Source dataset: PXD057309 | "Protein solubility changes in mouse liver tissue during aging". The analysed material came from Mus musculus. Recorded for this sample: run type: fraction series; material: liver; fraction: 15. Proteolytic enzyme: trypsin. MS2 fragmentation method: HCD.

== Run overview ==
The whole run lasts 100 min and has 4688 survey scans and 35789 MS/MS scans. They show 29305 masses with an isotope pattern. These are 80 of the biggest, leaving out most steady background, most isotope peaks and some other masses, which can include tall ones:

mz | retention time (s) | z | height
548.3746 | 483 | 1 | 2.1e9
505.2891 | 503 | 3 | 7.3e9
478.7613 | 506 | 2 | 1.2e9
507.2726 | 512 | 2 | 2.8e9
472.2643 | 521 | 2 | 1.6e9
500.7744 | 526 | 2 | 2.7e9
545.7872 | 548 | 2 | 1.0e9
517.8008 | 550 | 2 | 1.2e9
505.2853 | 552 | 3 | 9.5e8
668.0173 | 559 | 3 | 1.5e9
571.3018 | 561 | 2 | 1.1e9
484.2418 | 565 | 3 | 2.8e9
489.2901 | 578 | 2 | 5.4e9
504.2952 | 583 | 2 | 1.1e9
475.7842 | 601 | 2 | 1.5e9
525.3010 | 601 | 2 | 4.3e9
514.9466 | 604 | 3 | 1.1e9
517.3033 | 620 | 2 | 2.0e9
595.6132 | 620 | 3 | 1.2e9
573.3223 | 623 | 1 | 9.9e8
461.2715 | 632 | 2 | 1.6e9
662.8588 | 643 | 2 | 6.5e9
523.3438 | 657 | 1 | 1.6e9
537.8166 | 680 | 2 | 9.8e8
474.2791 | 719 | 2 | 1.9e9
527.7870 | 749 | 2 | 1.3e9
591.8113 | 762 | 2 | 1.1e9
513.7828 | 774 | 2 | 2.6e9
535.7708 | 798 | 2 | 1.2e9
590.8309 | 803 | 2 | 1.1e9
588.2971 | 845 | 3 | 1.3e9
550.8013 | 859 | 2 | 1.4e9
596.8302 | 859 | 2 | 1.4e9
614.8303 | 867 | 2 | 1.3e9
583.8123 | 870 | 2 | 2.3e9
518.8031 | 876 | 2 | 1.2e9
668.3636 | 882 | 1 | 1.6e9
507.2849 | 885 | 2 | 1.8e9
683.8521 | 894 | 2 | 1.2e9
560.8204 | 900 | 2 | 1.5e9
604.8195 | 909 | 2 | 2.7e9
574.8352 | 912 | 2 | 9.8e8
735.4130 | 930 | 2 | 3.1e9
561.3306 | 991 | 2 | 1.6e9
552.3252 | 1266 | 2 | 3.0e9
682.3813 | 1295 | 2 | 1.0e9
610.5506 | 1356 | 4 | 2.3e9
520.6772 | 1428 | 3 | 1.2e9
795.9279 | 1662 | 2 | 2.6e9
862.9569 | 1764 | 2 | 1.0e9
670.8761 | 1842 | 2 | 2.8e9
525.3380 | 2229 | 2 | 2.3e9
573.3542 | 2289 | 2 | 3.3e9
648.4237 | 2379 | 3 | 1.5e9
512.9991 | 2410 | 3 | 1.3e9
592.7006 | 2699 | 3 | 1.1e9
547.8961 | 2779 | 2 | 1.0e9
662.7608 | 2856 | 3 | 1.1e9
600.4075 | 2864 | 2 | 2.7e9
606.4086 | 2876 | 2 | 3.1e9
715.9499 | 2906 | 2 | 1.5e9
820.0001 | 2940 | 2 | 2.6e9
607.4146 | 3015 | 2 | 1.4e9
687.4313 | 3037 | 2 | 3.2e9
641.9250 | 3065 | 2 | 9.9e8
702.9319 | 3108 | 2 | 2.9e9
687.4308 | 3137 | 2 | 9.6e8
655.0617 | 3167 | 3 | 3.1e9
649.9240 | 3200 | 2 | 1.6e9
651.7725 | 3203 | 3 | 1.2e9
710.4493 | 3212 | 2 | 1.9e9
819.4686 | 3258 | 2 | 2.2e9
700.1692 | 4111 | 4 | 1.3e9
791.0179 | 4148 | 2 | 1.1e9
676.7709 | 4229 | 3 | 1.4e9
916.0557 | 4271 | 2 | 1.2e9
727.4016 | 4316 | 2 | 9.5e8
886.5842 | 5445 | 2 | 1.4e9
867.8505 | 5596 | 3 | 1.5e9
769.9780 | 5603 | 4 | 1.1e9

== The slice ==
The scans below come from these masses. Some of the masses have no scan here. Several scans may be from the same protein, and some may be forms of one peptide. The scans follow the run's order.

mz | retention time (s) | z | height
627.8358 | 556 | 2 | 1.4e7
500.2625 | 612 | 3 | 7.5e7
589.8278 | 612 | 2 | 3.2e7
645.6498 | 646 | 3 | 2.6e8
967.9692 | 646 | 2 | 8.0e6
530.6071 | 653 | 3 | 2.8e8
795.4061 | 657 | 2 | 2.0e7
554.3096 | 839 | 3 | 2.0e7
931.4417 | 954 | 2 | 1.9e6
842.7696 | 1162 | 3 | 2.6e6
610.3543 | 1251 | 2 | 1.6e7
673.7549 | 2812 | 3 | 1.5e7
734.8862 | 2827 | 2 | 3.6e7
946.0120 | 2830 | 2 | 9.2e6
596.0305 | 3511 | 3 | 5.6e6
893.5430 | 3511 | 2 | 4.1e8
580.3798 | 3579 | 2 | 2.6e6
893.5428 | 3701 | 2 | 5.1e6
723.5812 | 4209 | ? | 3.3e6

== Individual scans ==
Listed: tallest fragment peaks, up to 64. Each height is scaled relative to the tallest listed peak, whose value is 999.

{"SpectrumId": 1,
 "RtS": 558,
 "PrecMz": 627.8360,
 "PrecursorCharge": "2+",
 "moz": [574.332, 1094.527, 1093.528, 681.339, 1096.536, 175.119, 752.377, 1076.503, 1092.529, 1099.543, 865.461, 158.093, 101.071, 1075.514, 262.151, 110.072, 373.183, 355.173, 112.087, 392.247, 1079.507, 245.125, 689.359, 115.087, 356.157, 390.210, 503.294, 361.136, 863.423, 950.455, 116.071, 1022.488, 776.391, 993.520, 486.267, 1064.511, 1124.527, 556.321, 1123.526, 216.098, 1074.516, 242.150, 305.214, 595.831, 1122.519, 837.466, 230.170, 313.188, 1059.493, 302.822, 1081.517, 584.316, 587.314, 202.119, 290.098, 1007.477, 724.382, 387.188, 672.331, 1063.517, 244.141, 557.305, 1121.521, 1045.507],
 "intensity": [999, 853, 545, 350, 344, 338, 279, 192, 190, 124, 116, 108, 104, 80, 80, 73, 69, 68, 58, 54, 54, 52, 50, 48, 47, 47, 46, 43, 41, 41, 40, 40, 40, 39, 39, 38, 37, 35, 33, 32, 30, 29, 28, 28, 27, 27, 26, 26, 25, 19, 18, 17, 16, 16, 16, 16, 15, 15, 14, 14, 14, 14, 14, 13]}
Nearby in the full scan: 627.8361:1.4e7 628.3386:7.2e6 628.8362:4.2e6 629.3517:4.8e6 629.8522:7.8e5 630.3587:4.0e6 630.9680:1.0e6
Match: (tmtpro)-SSSDALQSR
Posterior probability: 99%
Other possibilities: nothing close
Fragment ions:
mz,ion
101.071,imm. Q
112.087,imm. R-NH3
158.093,y_1-NH3
175.119,y_1
216.098,internal QS
242.150,internal LQ
244.141,y_2-H2O
245.125,y_2-NH3
262.151,y_2
290.098,internal SSD
305.214,tag ion
313.188,internal ALQ
361.136,internal SSDA
373.183,y_3-NH3
387.188,internal SDAL
390.210,y_3
392.247,b_1
486.267,y_4-NH3
503.294,y_4
556.321,y_5-H2O
557.305,y_5-NH3
574.332,y_5
672.331,y_6-NH3
681.339,b_4
689.359,y_6
724.382,a_5
752.377,b_5
776.391,y_7
837.466,a_6
863.423,y_8
865.461,b_6
993.520,b_7
1063.517,b_8-NH3

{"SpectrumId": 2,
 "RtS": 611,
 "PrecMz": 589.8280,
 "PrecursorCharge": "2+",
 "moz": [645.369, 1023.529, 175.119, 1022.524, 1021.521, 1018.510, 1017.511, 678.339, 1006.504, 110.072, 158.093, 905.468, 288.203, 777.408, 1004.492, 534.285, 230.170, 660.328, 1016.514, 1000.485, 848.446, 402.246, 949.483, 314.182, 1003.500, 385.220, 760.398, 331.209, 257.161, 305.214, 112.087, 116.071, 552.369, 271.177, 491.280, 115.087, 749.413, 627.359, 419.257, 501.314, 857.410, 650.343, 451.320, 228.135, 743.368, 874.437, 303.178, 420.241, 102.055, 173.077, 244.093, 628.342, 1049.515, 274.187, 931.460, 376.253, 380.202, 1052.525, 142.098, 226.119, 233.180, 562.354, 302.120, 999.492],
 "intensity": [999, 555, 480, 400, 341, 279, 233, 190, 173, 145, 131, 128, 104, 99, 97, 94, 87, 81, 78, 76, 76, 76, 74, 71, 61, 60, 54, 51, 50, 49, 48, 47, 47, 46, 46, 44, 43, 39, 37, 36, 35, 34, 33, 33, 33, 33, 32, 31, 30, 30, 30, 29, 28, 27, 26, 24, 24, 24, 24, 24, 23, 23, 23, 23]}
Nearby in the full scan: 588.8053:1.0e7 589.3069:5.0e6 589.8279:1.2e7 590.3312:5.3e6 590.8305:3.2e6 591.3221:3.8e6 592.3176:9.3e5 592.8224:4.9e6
Match: (tmtpro)-NDGSVAGVR
Posterior probability: 99%
Other possibilities: nothing close
Fragment ions:
mz,ion
112.087,imm. R-NH3
158.093,y_1-NH3
175.119,y_1
228.135,internal VAG
257.161,y_2-NH3
274.187,y_2
305.214,tag ion
314.182,y_3-NH3
331.209,y_3
385.220,y_4-NH3
402.246,y_4
419.257,b_1
501.314,y_5
534.285,b_2
627.359,y_7-H2O
628.342,y_7-NH3
645.369,y_7
650.343,a_4
660.328,b_4-H2O
678.339,b_4
743.368,y_8-NH3
749.413,a_5
760.398,y_8
777.408,b_5
848.446,b_6
905.468,b_7

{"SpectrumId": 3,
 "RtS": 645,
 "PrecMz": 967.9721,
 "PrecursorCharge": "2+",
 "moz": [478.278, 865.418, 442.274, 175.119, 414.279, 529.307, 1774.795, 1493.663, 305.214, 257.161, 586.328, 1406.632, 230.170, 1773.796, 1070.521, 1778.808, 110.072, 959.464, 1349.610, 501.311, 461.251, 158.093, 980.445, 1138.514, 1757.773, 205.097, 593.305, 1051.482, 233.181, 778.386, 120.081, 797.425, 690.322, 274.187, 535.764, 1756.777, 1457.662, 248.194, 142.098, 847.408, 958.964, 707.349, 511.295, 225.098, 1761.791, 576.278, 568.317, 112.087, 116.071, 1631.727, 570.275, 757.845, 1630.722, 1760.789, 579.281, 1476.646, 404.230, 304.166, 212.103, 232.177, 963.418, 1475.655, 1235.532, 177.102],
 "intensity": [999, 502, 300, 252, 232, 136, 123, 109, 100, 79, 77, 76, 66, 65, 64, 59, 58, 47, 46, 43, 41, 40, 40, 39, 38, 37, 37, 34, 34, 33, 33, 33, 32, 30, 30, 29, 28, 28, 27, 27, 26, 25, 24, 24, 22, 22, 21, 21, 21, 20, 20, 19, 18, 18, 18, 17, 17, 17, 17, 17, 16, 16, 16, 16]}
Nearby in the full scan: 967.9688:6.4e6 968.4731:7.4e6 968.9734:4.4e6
Match: (tmtpro)-HSGPNSADSANDGFVR
Posterior probability: 99%
Other possibilities: nothing close
Fragment ions:
mz,ion
110.072,imm. H
112.087,imm. R-NH3
120.081,imm. F
158.093,y_1-NH3
175.119,y_1
177.102,internal GF-CO
205.097,internal GF
212.103,internal PN
257.161,y_2-NH3
274.187,y_2
304.166,internal GFV
305.214,tag ion
404.230,y_3-NH3
414.279,a_1
442.274,b_1
461.251,y_4-NH3
478.278,y_4
501.311,a_2
511.295,b_2-H2O
529.307,b_2
535.764,b_8 2+
568.317,b_3-H2O
570.275,b_9-H2O 2+
576.278,y_5-NH3
579.281,b_9 2+
586.328,b_3
593.305,y_5
690.322,y_6-NH3
707.349,y_6
757.845,b_13 2+
778.386,y_7
797.425,b_5
847.408,y_8-H2O
865.418,y_8
958.964,precursor-H2O 2+
959.464,precursor-NH3 2+
963.418,y_9-NH3
980.445,y_9
1051.482,y_10
1070.521,b_8
1138.514,y_11
1235.532,y_12-NH3
1349.610,y_13
1406.632,y_14
1457.662,b_12
1475.655,y_15-H2O
1476.646,y_15-NH3
1493.663,y_15

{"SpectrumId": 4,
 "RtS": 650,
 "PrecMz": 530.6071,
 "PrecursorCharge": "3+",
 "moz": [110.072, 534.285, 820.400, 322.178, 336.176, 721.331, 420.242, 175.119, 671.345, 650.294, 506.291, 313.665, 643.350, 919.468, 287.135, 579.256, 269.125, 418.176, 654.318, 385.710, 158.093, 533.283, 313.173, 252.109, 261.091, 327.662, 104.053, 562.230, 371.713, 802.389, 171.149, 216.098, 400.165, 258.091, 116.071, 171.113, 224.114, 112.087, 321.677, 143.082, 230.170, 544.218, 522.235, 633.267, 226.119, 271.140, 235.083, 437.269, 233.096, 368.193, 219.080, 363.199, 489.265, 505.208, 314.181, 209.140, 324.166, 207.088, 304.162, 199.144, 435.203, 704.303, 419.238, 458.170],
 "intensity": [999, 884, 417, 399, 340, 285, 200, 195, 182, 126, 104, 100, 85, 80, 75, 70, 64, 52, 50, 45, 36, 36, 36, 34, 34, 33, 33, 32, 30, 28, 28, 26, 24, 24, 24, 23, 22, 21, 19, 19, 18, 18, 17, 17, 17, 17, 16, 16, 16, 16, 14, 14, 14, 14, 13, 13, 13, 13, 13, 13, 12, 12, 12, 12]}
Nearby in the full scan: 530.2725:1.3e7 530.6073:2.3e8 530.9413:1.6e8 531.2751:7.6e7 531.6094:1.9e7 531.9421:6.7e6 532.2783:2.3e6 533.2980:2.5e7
Match: (tmtpro)-DNHVVAAGSMER
Posterior probability: 99%
Other possibilities: nothing close
Fragment ions:
mz,ion
104.053,imm. M
110.072,imm. H
112.087,imm. R-NH3
143.082,internal AA
158.093,y_1-NH3
171.113,internal VA
171.149,internal VV-CO
175.119,y_1
199.144,internal VV
216.098,internal AGS
219.080,internal SM
224.114,internal NH-CO
233.096,internal ME-CO
252.109,internal NH
261.091,internal ME
287.135,y_2-NH3
304.162,y_2
327.662,b_3-NH3 2+
336.176,b_3 2+
385.710,b_4 2+
418.176,y_3-NH3
420.242,b_1
435.203,y_3
505.208,y_4-NH3
522.235,y_4
534.285,b_2
562.230,y_5-NH3
579.256,y_5
633.267,y_6-NH3
643.350,a_3
650.294,y_6
654.318,b_3-NH3
671.345,b_3
704.303,y_7-NH3
721.331,y_7
802.389,y_8-H2O
820.400,y_8
919.468,y_9

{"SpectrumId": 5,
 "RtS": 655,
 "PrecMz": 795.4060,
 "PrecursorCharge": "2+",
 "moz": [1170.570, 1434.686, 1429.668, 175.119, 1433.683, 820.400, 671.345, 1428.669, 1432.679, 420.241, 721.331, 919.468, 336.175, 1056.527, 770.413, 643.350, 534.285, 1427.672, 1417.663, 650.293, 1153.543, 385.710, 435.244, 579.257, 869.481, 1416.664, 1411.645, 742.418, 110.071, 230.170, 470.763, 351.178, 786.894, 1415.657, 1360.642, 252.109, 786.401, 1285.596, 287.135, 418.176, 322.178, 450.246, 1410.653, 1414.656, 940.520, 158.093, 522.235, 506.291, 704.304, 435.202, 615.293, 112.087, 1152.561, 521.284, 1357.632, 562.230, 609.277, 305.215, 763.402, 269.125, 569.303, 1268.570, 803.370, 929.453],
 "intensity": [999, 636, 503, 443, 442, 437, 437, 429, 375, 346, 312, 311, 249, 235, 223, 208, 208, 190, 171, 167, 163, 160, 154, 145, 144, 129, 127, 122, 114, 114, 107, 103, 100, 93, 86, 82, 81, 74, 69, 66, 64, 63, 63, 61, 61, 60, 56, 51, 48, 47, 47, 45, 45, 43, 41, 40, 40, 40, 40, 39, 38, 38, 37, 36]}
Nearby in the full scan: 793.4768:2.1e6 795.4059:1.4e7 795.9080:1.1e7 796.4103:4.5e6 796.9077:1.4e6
The same neutral mass as scan 4, in a different charge state and at about the same time. The peaks in common include scan 4's y_1, y_3, y_4, y_5, y_6, y_7, y_8 and y_9.
Match: (tmtpro)-DNHVVAAGSMER
Posterior probability: 99%
Other possibilities: nothing close
Fragment ions:
mz,ion
110.071,imm. H
112.087,imm. R-NH3
158.093,y_1-NH3
175.119,y_1
252.109,internal NH
287.135,y_2-NH3
305.215,tag ion
351.178,internal NHV
418.176,y_3-NH3
420.241,b_1
435.202,y_3
450.246,internal NHVV
470.763,b_6 2+
506.291,a_2
522.235,y_4
534.285,b_2
562.230,y_5-NH3
569.303,b_9-H2O 2+
579.257,y_5
643.350,a_3
650.293,y_6
671.345,b_3
704.304,y_7-NH3
721.331,y_7
742.418,a_4
770.413,b_4
786.401,precursor-H2O 2+
786.894,precursor-NH3 2+
803.370,y_8-NH3
820.400,y_8
869.481,b_5
919.468,y_9
940.520,b_6
1056.527,y_10
1152.561,y_11-H2O
1153.543,y_11-NH3
1170.570,y_11

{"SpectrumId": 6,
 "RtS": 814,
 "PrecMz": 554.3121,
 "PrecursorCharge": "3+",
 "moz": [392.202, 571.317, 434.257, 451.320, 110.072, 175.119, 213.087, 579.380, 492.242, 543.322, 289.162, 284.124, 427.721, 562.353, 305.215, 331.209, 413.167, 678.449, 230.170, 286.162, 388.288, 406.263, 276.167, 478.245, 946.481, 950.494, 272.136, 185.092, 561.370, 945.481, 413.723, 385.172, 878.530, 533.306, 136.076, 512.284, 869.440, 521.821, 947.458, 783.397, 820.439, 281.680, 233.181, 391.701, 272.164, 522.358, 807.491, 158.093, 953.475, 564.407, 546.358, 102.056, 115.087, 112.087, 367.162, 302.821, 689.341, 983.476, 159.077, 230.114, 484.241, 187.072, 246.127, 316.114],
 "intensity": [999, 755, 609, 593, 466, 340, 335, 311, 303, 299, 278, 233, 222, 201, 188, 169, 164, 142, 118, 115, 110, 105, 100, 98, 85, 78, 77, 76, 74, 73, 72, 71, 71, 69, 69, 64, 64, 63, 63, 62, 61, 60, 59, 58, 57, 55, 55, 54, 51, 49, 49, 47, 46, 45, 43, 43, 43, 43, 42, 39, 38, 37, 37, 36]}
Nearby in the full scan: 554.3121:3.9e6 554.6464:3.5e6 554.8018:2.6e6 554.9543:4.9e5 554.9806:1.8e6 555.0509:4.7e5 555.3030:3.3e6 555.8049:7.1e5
Match: (tmtpro)-EHPDAEVQK(tmtpro)
Posterior probability: 99%
Other possibilities: nothing close
Fragment ions:
mz,ion
102.056,imm. E
110.072,imm. H
159.077,internal DA-CO
185.092,internal PD-CO
187.072,internal DA
213.087,internal PD
281.680,y_2-NH3 2+
284.124,internal PDA
286.162,b_2 2+
305.215,tag ion
316.114,internal DAE
392.202,b_4 2+
406.263,a_1
413.167,internal PDAE
427.721,b_5 2+
434.257,b_1
451.320,y_1
492.242,b_6 2+
543.322,a_2
561.370,y_2-H2O
562.353,y_2-NH3
571.317,b_2
579.380,y_2
678.449,y_3
783.397,b_4
807.491,y_4
878.530,y_5
983.476,b_6

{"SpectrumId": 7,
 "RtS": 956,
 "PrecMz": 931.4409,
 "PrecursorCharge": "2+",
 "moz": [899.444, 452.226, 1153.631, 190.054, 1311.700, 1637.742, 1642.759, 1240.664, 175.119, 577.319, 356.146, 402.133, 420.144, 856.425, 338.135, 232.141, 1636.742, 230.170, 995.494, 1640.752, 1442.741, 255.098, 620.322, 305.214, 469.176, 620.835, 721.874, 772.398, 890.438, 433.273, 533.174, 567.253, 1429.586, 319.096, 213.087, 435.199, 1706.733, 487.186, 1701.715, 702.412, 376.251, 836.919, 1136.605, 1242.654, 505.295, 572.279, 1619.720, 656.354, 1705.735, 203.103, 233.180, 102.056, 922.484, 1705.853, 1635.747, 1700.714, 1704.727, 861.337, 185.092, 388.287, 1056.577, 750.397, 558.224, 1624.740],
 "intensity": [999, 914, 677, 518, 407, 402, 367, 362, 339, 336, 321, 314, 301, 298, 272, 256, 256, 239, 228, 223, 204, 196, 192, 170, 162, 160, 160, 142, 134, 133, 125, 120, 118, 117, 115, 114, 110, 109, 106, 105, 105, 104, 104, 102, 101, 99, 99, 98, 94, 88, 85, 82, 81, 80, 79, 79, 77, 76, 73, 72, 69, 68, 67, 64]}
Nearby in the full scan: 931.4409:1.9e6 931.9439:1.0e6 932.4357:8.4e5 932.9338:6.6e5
Match: (ac)-M(ox)ETMASPGK(tmtpro)DNYR
Posterior probability: 99%
Other possibilities: nothing close
Fragment ions:
mz,ion
102.056,imm. E
175.119,y_1
185.092,internal SP
190.054,b_1
255.098,b_2-CH4SO
305.214,tag ion
319.096,b_2
356.146,b_3-CH4SO
402.133,b_3-H2O
420.144,b_3
435.199,y_3-NH3
452.226,y_3
487.186,b_4-CH4SO
533.174,b_4-H2O
558.224,b_5-CH4SO
567.253,y_4
577.319,y_7 2+
620.835,y_8 2+
656.354,y_9 2+
702.412,internal PGK(tmtpro)D
721.874,y_10 2+
772.398,y_11 2+
836.919,y_12 2+
899.444,precursor-CH4SO 2+
1056.577,y_6
1136.605,y_7-NH3
1153.631,y_7
1240.664,y_8
1311.700,y_9
1442.741,y_10

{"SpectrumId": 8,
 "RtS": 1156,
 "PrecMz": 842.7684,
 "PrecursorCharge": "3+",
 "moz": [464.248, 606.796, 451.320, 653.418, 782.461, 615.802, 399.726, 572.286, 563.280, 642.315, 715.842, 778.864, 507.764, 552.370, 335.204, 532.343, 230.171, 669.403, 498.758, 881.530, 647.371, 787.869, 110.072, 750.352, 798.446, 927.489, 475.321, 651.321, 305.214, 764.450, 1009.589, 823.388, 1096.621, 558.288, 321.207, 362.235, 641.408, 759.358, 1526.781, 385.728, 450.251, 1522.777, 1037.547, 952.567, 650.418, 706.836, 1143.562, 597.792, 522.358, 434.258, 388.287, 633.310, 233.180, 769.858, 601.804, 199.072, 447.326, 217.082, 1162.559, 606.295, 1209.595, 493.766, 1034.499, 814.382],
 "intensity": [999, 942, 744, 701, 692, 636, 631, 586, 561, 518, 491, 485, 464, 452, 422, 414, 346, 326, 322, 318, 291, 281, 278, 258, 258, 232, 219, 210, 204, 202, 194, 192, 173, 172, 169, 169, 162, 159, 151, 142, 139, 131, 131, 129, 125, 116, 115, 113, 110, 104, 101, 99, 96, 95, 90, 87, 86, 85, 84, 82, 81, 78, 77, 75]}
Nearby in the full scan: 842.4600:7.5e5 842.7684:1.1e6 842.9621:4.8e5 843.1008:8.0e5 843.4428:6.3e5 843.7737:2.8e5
Match: (tmtpro)-GIGHEESESAESGAVETTK(tmtpro)
Posterior probability: 99%
Other possibilities: nothing close
Fragment ions:
mz,ion
110.072,imm. H
199.072,internal ES-H2O
217.082,internal ES
305.214,tag ion
335.204,b_4 2+
362.235,b_1
399.726,b_5 2+
447.326,a_2
451.320,y_1
464.248,b_6 2+
475.321,b_2
498.758,b_7-H2O 2+
507.764,b_7 2+
532.343,b_3
552.370,y_2
563.280,b_8-H2O 2+
572.286,b_8 2+
606.796,b_9-H2O 2+
615.802,b_9 2+
641.408,a_4
642.315,b_10-H2O 2+
651.321,b_10 2+
653.418,y_3
669.403,b_4
706.836,b_11-H2O 2+
715.842,b_11 2+
750.352,b_12-H2O 2+
759.358,b_12 2+
764.450,y_4-H2O
778.864,b_13-H2O 2+
782.461,y_4
787.869,b_13 2+
798.446,b_5
814.382,b_14-H2O 2+
823.388,b_14 2+
881.530,y_5
927.489,b_6
952.567,y_6
1009.589,y_7
1096.621,y_8
1143.562,b_8

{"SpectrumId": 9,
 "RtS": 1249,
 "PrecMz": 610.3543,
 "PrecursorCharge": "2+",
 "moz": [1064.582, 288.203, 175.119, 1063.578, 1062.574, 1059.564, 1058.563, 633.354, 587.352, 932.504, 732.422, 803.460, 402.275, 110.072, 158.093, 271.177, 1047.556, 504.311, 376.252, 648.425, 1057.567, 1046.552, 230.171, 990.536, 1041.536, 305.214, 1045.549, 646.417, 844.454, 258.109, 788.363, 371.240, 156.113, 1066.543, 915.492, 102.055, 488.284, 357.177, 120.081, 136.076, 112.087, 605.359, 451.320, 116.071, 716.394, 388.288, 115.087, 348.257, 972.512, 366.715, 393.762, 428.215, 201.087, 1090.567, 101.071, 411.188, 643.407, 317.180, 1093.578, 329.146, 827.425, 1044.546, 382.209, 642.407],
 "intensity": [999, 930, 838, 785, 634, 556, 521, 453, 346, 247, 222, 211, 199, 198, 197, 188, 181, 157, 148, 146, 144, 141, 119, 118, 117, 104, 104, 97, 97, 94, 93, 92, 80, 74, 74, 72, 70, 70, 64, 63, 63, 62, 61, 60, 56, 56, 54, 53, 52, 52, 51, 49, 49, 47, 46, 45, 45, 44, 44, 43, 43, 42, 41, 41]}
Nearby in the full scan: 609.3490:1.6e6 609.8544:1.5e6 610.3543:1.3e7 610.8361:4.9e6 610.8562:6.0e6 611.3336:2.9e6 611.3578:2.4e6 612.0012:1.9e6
Match: (tmtpro)-AQEVAELR
Posterior probability: 99%
Other possibilities: nothing close
Fragment ions:
mz,ion
101.071,imm. Q
102.055,imm. E
112.087,imm. R-NH3
158.093,y_1-NH3
175.119,y_1
271.177,y_2-NH3
288.203,y_2
305.214,tag ion
348.257,a_1
357.177,internal QEV
376.252,b_1
428.215,internal QEVA
488.284,y_4
504.311,b_2
587.352,y_5
605.359,a_3
633.354,b_3
716.394,y_6
732.422,b_4
803.460,b_5
827.425,y_7-NH3
844.454,y_7
932.504,b_6

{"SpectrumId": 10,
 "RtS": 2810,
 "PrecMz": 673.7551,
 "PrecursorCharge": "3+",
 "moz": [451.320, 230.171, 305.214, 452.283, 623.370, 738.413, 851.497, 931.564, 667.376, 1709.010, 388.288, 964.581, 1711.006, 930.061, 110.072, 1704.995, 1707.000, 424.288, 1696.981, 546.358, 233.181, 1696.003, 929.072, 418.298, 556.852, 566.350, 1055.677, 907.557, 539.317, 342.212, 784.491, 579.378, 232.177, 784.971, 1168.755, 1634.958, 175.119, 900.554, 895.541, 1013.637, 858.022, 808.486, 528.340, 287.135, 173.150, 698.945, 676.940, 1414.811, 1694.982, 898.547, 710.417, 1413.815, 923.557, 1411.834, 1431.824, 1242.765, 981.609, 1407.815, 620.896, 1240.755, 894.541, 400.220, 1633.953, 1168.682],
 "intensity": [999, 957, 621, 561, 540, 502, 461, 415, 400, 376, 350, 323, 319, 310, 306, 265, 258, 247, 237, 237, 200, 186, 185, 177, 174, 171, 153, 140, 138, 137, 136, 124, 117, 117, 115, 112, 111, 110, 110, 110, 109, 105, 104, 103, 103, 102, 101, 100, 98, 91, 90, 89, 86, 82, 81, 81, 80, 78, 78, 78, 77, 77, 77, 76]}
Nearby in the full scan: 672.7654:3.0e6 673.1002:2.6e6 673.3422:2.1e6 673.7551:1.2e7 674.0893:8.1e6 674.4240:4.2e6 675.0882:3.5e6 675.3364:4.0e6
Match: (tmtpro)-FSQALLK(tmtpro)GDK(tmtpro)
Posterior probability: 99%
Other possibilities: nothing close
Fragment ions:
mz,ion
287.135,internal SQA
305.214,tag ion
400.220,internal SQAL
424.288,a_1
451.320,y_1
452.283,b_1
528.340,y_4 2+
539.317,b_2
566.350,y_2
623.370,y_3
667.376,b_3
676.940,y_7 2+
698.945,b_7 2+
710.417,a_4
738.413,b_4
784.491,y_9 2+
784.971,b_9 2+
851.497,b_5
964.581,b_6
1055.677,y_4
1168.755,y_5

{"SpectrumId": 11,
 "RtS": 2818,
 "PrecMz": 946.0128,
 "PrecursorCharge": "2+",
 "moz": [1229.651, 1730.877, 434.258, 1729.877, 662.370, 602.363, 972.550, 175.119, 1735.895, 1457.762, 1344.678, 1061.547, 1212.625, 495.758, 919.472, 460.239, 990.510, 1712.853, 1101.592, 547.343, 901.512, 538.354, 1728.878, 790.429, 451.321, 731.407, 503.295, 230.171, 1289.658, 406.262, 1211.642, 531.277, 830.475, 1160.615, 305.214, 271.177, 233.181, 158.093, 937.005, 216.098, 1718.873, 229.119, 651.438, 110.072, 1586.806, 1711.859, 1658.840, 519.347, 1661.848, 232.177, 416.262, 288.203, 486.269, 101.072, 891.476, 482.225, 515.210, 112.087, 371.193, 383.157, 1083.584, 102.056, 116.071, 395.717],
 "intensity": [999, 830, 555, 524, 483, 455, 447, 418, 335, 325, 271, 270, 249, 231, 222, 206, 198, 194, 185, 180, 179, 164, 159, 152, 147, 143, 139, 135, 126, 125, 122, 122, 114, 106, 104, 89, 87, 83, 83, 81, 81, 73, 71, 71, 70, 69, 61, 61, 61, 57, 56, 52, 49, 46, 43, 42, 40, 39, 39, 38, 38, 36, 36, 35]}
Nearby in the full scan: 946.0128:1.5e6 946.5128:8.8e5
Match: (tmtpro)-EIDQEAAVEVSQLR
Posterior probability: 99%
Other possibilities: nothing close
Fragment ions:
mz,ion
101.072,imm. Q
102.056,imm. E
112.087,imm. R-NH3
158.093,y_1-NH3
175.119,y_1
216.098,internal SQ
229.119,internal ID
271.177,y_2-NH3
288.203,y_2
305.214,tag ion
371.193,internal EAAV
406.262,a_1
416.262,y_3
434.258,b_1
486.269,y_4-NH3
503.295,y_4
519.347,a_2
547.343,b_2
602.363,y_5
662.370,b_3
731.407,y_6
790.429,b_4
830.475,y_7
891.476,a_5
901.512,y_8
919.472,b_5
937.005,precursor-H2O 2+
972.550,y_9
990.510,b_6
1061.547,b_7
1083.584,y_10-H2O
1101.592,y_10
1160.615,b_8
1211.642,y_11-H2O
1212.625,y_11-NH3
1229.651,y_11
1289.658,b_9
1344.678,y_12
1457.762,y_13

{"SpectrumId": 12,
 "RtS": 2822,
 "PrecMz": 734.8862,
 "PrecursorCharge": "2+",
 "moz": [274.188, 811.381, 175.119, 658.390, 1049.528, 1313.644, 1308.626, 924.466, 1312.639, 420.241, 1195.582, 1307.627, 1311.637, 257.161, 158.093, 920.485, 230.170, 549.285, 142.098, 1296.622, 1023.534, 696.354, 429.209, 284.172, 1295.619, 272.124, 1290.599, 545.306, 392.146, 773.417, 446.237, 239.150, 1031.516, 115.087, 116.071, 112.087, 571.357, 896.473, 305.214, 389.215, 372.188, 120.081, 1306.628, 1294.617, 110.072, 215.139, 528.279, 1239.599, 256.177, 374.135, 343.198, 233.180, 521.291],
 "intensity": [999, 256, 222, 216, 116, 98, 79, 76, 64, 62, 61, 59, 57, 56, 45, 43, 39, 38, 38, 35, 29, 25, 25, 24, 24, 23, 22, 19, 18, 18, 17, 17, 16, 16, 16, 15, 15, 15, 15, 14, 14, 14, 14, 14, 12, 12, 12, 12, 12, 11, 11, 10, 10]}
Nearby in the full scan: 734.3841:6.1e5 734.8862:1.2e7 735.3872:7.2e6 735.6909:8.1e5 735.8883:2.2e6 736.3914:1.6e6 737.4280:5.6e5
Match: (tmtpro)-DEFDIVGDVR
Posterior probability: 99%
Other possibilities: nothing close
Fragment ions:
mz,ion
112.087,imm. R-NH3
120.081,imm. F
158.093,y_1-NH3
175.119,y_1
256.177,y_2-H2O
257.161,y_2-NH3
272.124,internal VGD
274.188,y_2
305.214,tag ion
372.188,y_3-NH3
374.135,internal EFD-H2O
389.215,y_3
392.146,internal EFD
420.241,b_1
429.209,y_4-NH3
446.237,y_4
521.291,a_2
528.279,y_5-NH3
545.306,y_5
549.285,b_2
658.390,y_6
696.354,b_3
773.417,y_7
811.381,b_4
896.473,a_5
920.485,y_8
924.466,b_5
1023.534,b_6
1031.516,y_9-H2O
1049.528,y_9
1195.582,b_8

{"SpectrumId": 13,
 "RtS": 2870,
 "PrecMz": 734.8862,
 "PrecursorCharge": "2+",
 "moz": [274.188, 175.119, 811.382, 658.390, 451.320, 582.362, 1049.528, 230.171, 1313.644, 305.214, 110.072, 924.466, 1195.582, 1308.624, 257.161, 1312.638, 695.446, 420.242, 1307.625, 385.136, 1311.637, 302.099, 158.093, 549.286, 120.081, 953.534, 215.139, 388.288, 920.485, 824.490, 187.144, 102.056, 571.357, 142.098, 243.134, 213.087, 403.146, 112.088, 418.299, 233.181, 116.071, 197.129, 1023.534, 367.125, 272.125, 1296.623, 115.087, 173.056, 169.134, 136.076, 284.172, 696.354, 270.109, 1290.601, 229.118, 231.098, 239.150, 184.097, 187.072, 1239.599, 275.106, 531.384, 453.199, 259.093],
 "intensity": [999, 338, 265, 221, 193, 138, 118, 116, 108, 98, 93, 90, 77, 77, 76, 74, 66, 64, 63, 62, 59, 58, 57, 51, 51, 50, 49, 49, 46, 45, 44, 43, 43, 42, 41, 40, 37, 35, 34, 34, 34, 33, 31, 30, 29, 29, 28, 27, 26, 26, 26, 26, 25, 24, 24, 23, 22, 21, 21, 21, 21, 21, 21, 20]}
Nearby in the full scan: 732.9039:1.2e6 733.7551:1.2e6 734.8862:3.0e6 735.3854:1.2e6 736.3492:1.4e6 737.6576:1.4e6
Same precursor as scan 12. Shared peaks include scan 12's b_5, b_6, b_8, y_1, y_2, y_6, y_8 and y_9.
Match: (tmtpro)-DEFDIVGDVR
Posterior probability: 99%
Other possibilities: nothing close
Fragment ions:
mz,ion
102.056,imm. E
112.088,imm. R-NH3
120.081,imm. F
158.093,y_1-NH3
173.056,internal GD
175.119,y_1
229.118,internal DI
257.161,y_2-NH3
272.125,internal VGD
274.188,y_2
305.214,tag ion
420.242,b_1
549.286,b_2
658.390,y_6
696.354,b_3
811.382,b_4
920.485,y_8
924.466,b_5
1023.534,b_6
1049.528,y_9
1195.582,b_8

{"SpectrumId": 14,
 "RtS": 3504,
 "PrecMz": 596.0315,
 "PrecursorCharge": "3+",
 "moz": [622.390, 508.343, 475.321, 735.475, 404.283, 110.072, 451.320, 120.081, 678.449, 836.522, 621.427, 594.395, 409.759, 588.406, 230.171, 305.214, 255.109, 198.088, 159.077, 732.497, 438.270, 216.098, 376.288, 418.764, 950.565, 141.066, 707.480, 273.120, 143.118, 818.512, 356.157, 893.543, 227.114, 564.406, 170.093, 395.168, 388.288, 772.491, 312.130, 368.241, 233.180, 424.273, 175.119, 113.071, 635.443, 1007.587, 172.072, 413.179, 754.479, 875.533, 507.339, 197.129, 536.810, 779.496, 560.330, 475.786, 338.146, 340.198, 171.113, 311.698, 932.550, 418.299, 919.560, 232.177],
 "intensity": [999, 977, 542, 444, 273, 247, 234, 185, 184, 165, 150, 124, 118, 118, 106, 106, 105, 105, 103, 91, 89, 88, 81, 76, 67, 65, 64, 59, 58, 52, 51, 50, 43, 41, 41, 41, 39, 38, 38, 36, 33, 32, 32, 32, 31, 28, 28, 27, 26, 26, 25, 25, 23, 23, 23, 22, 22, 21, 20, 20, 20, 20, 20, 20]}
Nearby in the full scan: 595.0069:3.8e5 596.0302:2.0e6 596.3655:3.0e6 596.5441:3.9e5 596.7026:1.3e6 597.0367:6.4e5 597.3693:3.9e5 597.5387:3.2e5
Match: (tmtpro)-VAFITGGGTGLGK(tmtpro)
Posterior probability: 99%
Other possibilities: nothing close
Fragment ions:
mz,ion
120.081,imm. F
141.066,internal TG-H2O
143.118,internal GL-CO
159.077,internal TG
171.113,internal GL
172.072,internal GGG
198.088,internal TGG-H2O
216.098,internal TGG
273.120,internal TGGG
305.214,tag ion
376.288,a_1
404.283,b_1
409.759,y_6-H2O 2+
418.764,y_6 2+
438.270,y_7-H2O 2+
451.320,y_1
475.321,b_2
475.786,y_8 2+
508.343,y_2
594.395,a_3
621.427,y_3
622.390,b_3
678.449,y_4
707.480,a_4
735.475,b_4
779.496,y_5
818.512,b_5-H2O
836.522,b_5
875.533,b_6-H2O
893.543,b_6
932.550,b_7-H2O
950.565,b_7
1007.587,b_8

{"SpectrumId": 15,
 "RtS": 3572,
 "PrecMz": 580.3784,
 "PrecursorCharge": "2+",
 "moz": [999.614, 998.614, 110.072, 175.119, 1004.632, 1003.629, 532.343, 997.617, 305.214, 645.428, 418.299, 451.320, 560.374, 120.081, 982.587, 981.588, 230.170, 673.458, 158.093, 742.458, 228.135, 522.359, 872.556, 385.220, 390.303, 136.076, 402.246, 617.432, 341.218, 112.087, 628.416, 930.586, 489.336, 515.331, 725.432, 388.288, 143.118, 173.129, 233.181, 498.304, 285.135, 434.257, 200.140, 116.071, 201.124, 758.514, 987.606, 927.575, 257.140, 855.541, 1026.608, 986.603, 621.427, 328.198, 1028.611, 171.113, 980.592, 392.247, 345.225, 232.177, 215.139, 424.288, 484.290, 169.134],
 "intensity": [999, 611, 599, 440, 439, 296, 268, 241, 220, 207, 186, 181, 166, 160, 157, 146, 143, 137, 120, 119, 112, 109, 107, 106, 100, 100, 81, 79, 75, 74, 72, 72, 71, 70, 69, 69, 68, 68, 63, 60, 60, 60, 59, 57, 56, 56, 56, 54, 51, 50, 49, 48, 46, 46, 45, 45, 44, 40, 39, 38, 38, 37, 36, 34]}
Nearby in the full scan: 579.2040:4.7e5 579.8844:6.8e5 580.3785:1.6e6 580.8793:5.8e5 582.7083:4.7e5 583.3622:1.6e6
Match: (tmtpro)-LNILGGLR
Posterior probability: 99%
Other possibilities: nothing close
Fragment ions:
mz,ion
112.087,imm. R-NH3
158.093,y_1-NH3
175.119,y_1
228.135,internal LGG
305.214,tag ion
328.198,y_3-NH3
341.218,internal NIL
345.225,y_3
385.220,y_4-NH3
390.303,a_1
402.246,y_4
418.299,b_1
498.304,y_5-NH3
515.331,y_5
532.343,b_2
617.432,a_3
628.416,y_6
645.428,b_3
725.432,y_7-NH3
742.458,y_7
758.514,b_4
872.556,b_6

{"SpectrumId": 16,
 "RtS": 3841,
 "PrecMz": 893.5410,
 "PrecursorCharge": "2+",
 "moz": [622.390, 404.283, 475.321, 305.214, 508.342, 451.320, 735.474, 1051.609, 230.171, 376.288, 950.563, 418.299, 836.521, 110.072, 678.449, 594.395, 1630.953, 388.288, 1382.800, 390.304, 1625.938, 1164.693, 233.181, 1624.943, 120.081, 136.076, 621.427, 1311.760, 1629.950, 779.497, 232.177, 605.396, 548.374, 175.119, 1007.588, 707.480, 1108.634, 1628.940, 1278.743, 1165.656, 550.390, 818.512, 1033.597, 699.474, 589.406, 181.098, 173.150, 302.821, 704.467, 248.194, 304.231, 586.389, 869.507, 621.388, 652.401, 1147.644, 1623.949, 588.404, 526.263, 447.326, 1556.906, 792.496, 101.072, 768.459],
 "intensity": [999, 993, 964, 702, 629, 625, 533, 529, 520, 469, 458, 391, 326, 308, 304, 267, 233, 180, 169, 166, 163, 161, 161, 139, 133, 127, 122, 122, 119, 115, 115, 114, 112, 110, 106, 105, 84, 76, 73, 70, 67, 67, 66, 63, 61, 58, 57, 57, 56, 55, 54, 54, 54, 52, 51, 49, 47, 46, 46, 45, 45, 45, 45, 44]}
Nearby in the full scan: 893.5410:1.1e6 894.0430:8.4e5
The same neutral mass as scan 14, in a different charge state, but 6 min later. The peaks in common include that scan's b_5, b_7, b_8, y_1, y_2, y_3, y_4 and y_5.
Match: (tmtpro)-VAFITGGGTGLGK(tmtpro)
Posterior probability: 99%
Other possibilities: nothing close
Fragment ions:
mz,ion
120.081,imm. F
305.214,tag ion
376.288,a_1
404.283,b_1
447.326,a_2
451.320,y_1
475.321,b_2
508.342,y_2
594.395,a_3
621.427,y_3
622.390,b_3
678.449,y_4
707.480,a_4
735.474,b_4
779.497,y_5
818.512,b_5-H2O
836.521,b_5
950.563,b_7
1007.588,b_8
1033.597,y_9-H2O
1051.609,y_9
1108.634,b_9
1147.644,b_10-H2O
1164.693,y_10
1165.656,b_10
1278.743,b_11
1311.760,y_11
1382.800,y_12

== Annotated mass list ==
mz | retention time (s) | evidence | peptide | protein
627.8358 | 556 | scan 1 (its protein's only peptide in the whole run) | (tmtpro)-SSSDALQSR | Serinc5 (rests on one peptide)
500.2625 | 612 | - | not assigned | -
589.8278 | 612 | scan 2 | (tmtpro)-NDGSVAGVR | Clip1
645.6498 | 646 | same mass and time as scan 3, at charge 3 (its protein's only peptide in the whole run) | (tmtpro)-HSGPNSADSANDGFVR | Hnrnpf (rests on one peptide)
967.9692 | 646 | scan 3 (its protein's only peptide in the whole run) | (tmtpro)-HSGPNSADSANDGFVR | Hnrnpf (rests on one peptide)
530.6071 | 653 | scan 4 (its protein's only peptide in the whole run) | (tmtpro)-DNHVVAAGSMER | Qprt (rests on one peptide)
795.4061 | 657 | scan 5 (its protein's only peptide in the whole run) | (tmtpro)-DNHVVAAGSMER | Qprt (rests on one peptide)
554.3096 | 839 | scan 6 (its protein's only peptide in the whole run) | (tmtpro)-EHPDAEVQK(tmtpro) | Tpmt (rests on one peptide)
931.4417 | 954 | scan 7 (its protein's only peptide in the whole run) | (ac)-M(ox)ETMASPGK(tmtpro)DNYR | Kpna6 (rests on one peptide)
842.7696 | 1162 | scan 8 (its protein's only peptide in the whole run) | (tmtpro)-GIGHEESESAESGAVETTK(tmtpro) | Gm12250 (rests on one peptide)
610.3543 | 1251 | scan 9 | (tmtpro)-AQEVAELR | Clip1
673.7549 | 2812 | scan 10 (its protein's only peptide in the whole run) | (tmtpro)-FSQALLK(tmtpro)GDK(tmtpro) | Pik3c3 (rests on one peptide)
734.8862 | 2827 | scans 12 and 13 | (tmtpro)-DEFDIVGDVR | Agxt2
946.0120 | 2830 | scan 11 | (tmtpro)-EIDQEAAVEVSQLR | Uqcrfs1
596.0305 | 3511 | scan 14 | (tmtpro)-VAFITGGGTGLGK(tmtpro) | Decr1
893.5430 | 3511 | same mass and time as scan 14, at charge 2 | (tmtpro)-VAFITGGGTGLGK(tmtpro) | Decr1
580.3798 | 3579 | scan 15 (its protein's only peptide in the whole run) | (tmtpro)-LNILGGLR | Slc25a23 (rests on one peptide)
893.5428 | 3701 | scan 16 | (tmtpro)-VAFITGGGTGLGK(tmtpro) | Decr1
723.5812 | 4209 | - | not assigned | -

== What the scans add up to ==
- Scans 2 and 9: 2 peptides of CAP-Gly domain-containing linker protein 1 (Clip1, Q922J3). These scans cover residues 99-107 and 476-483 of its 1391 residues.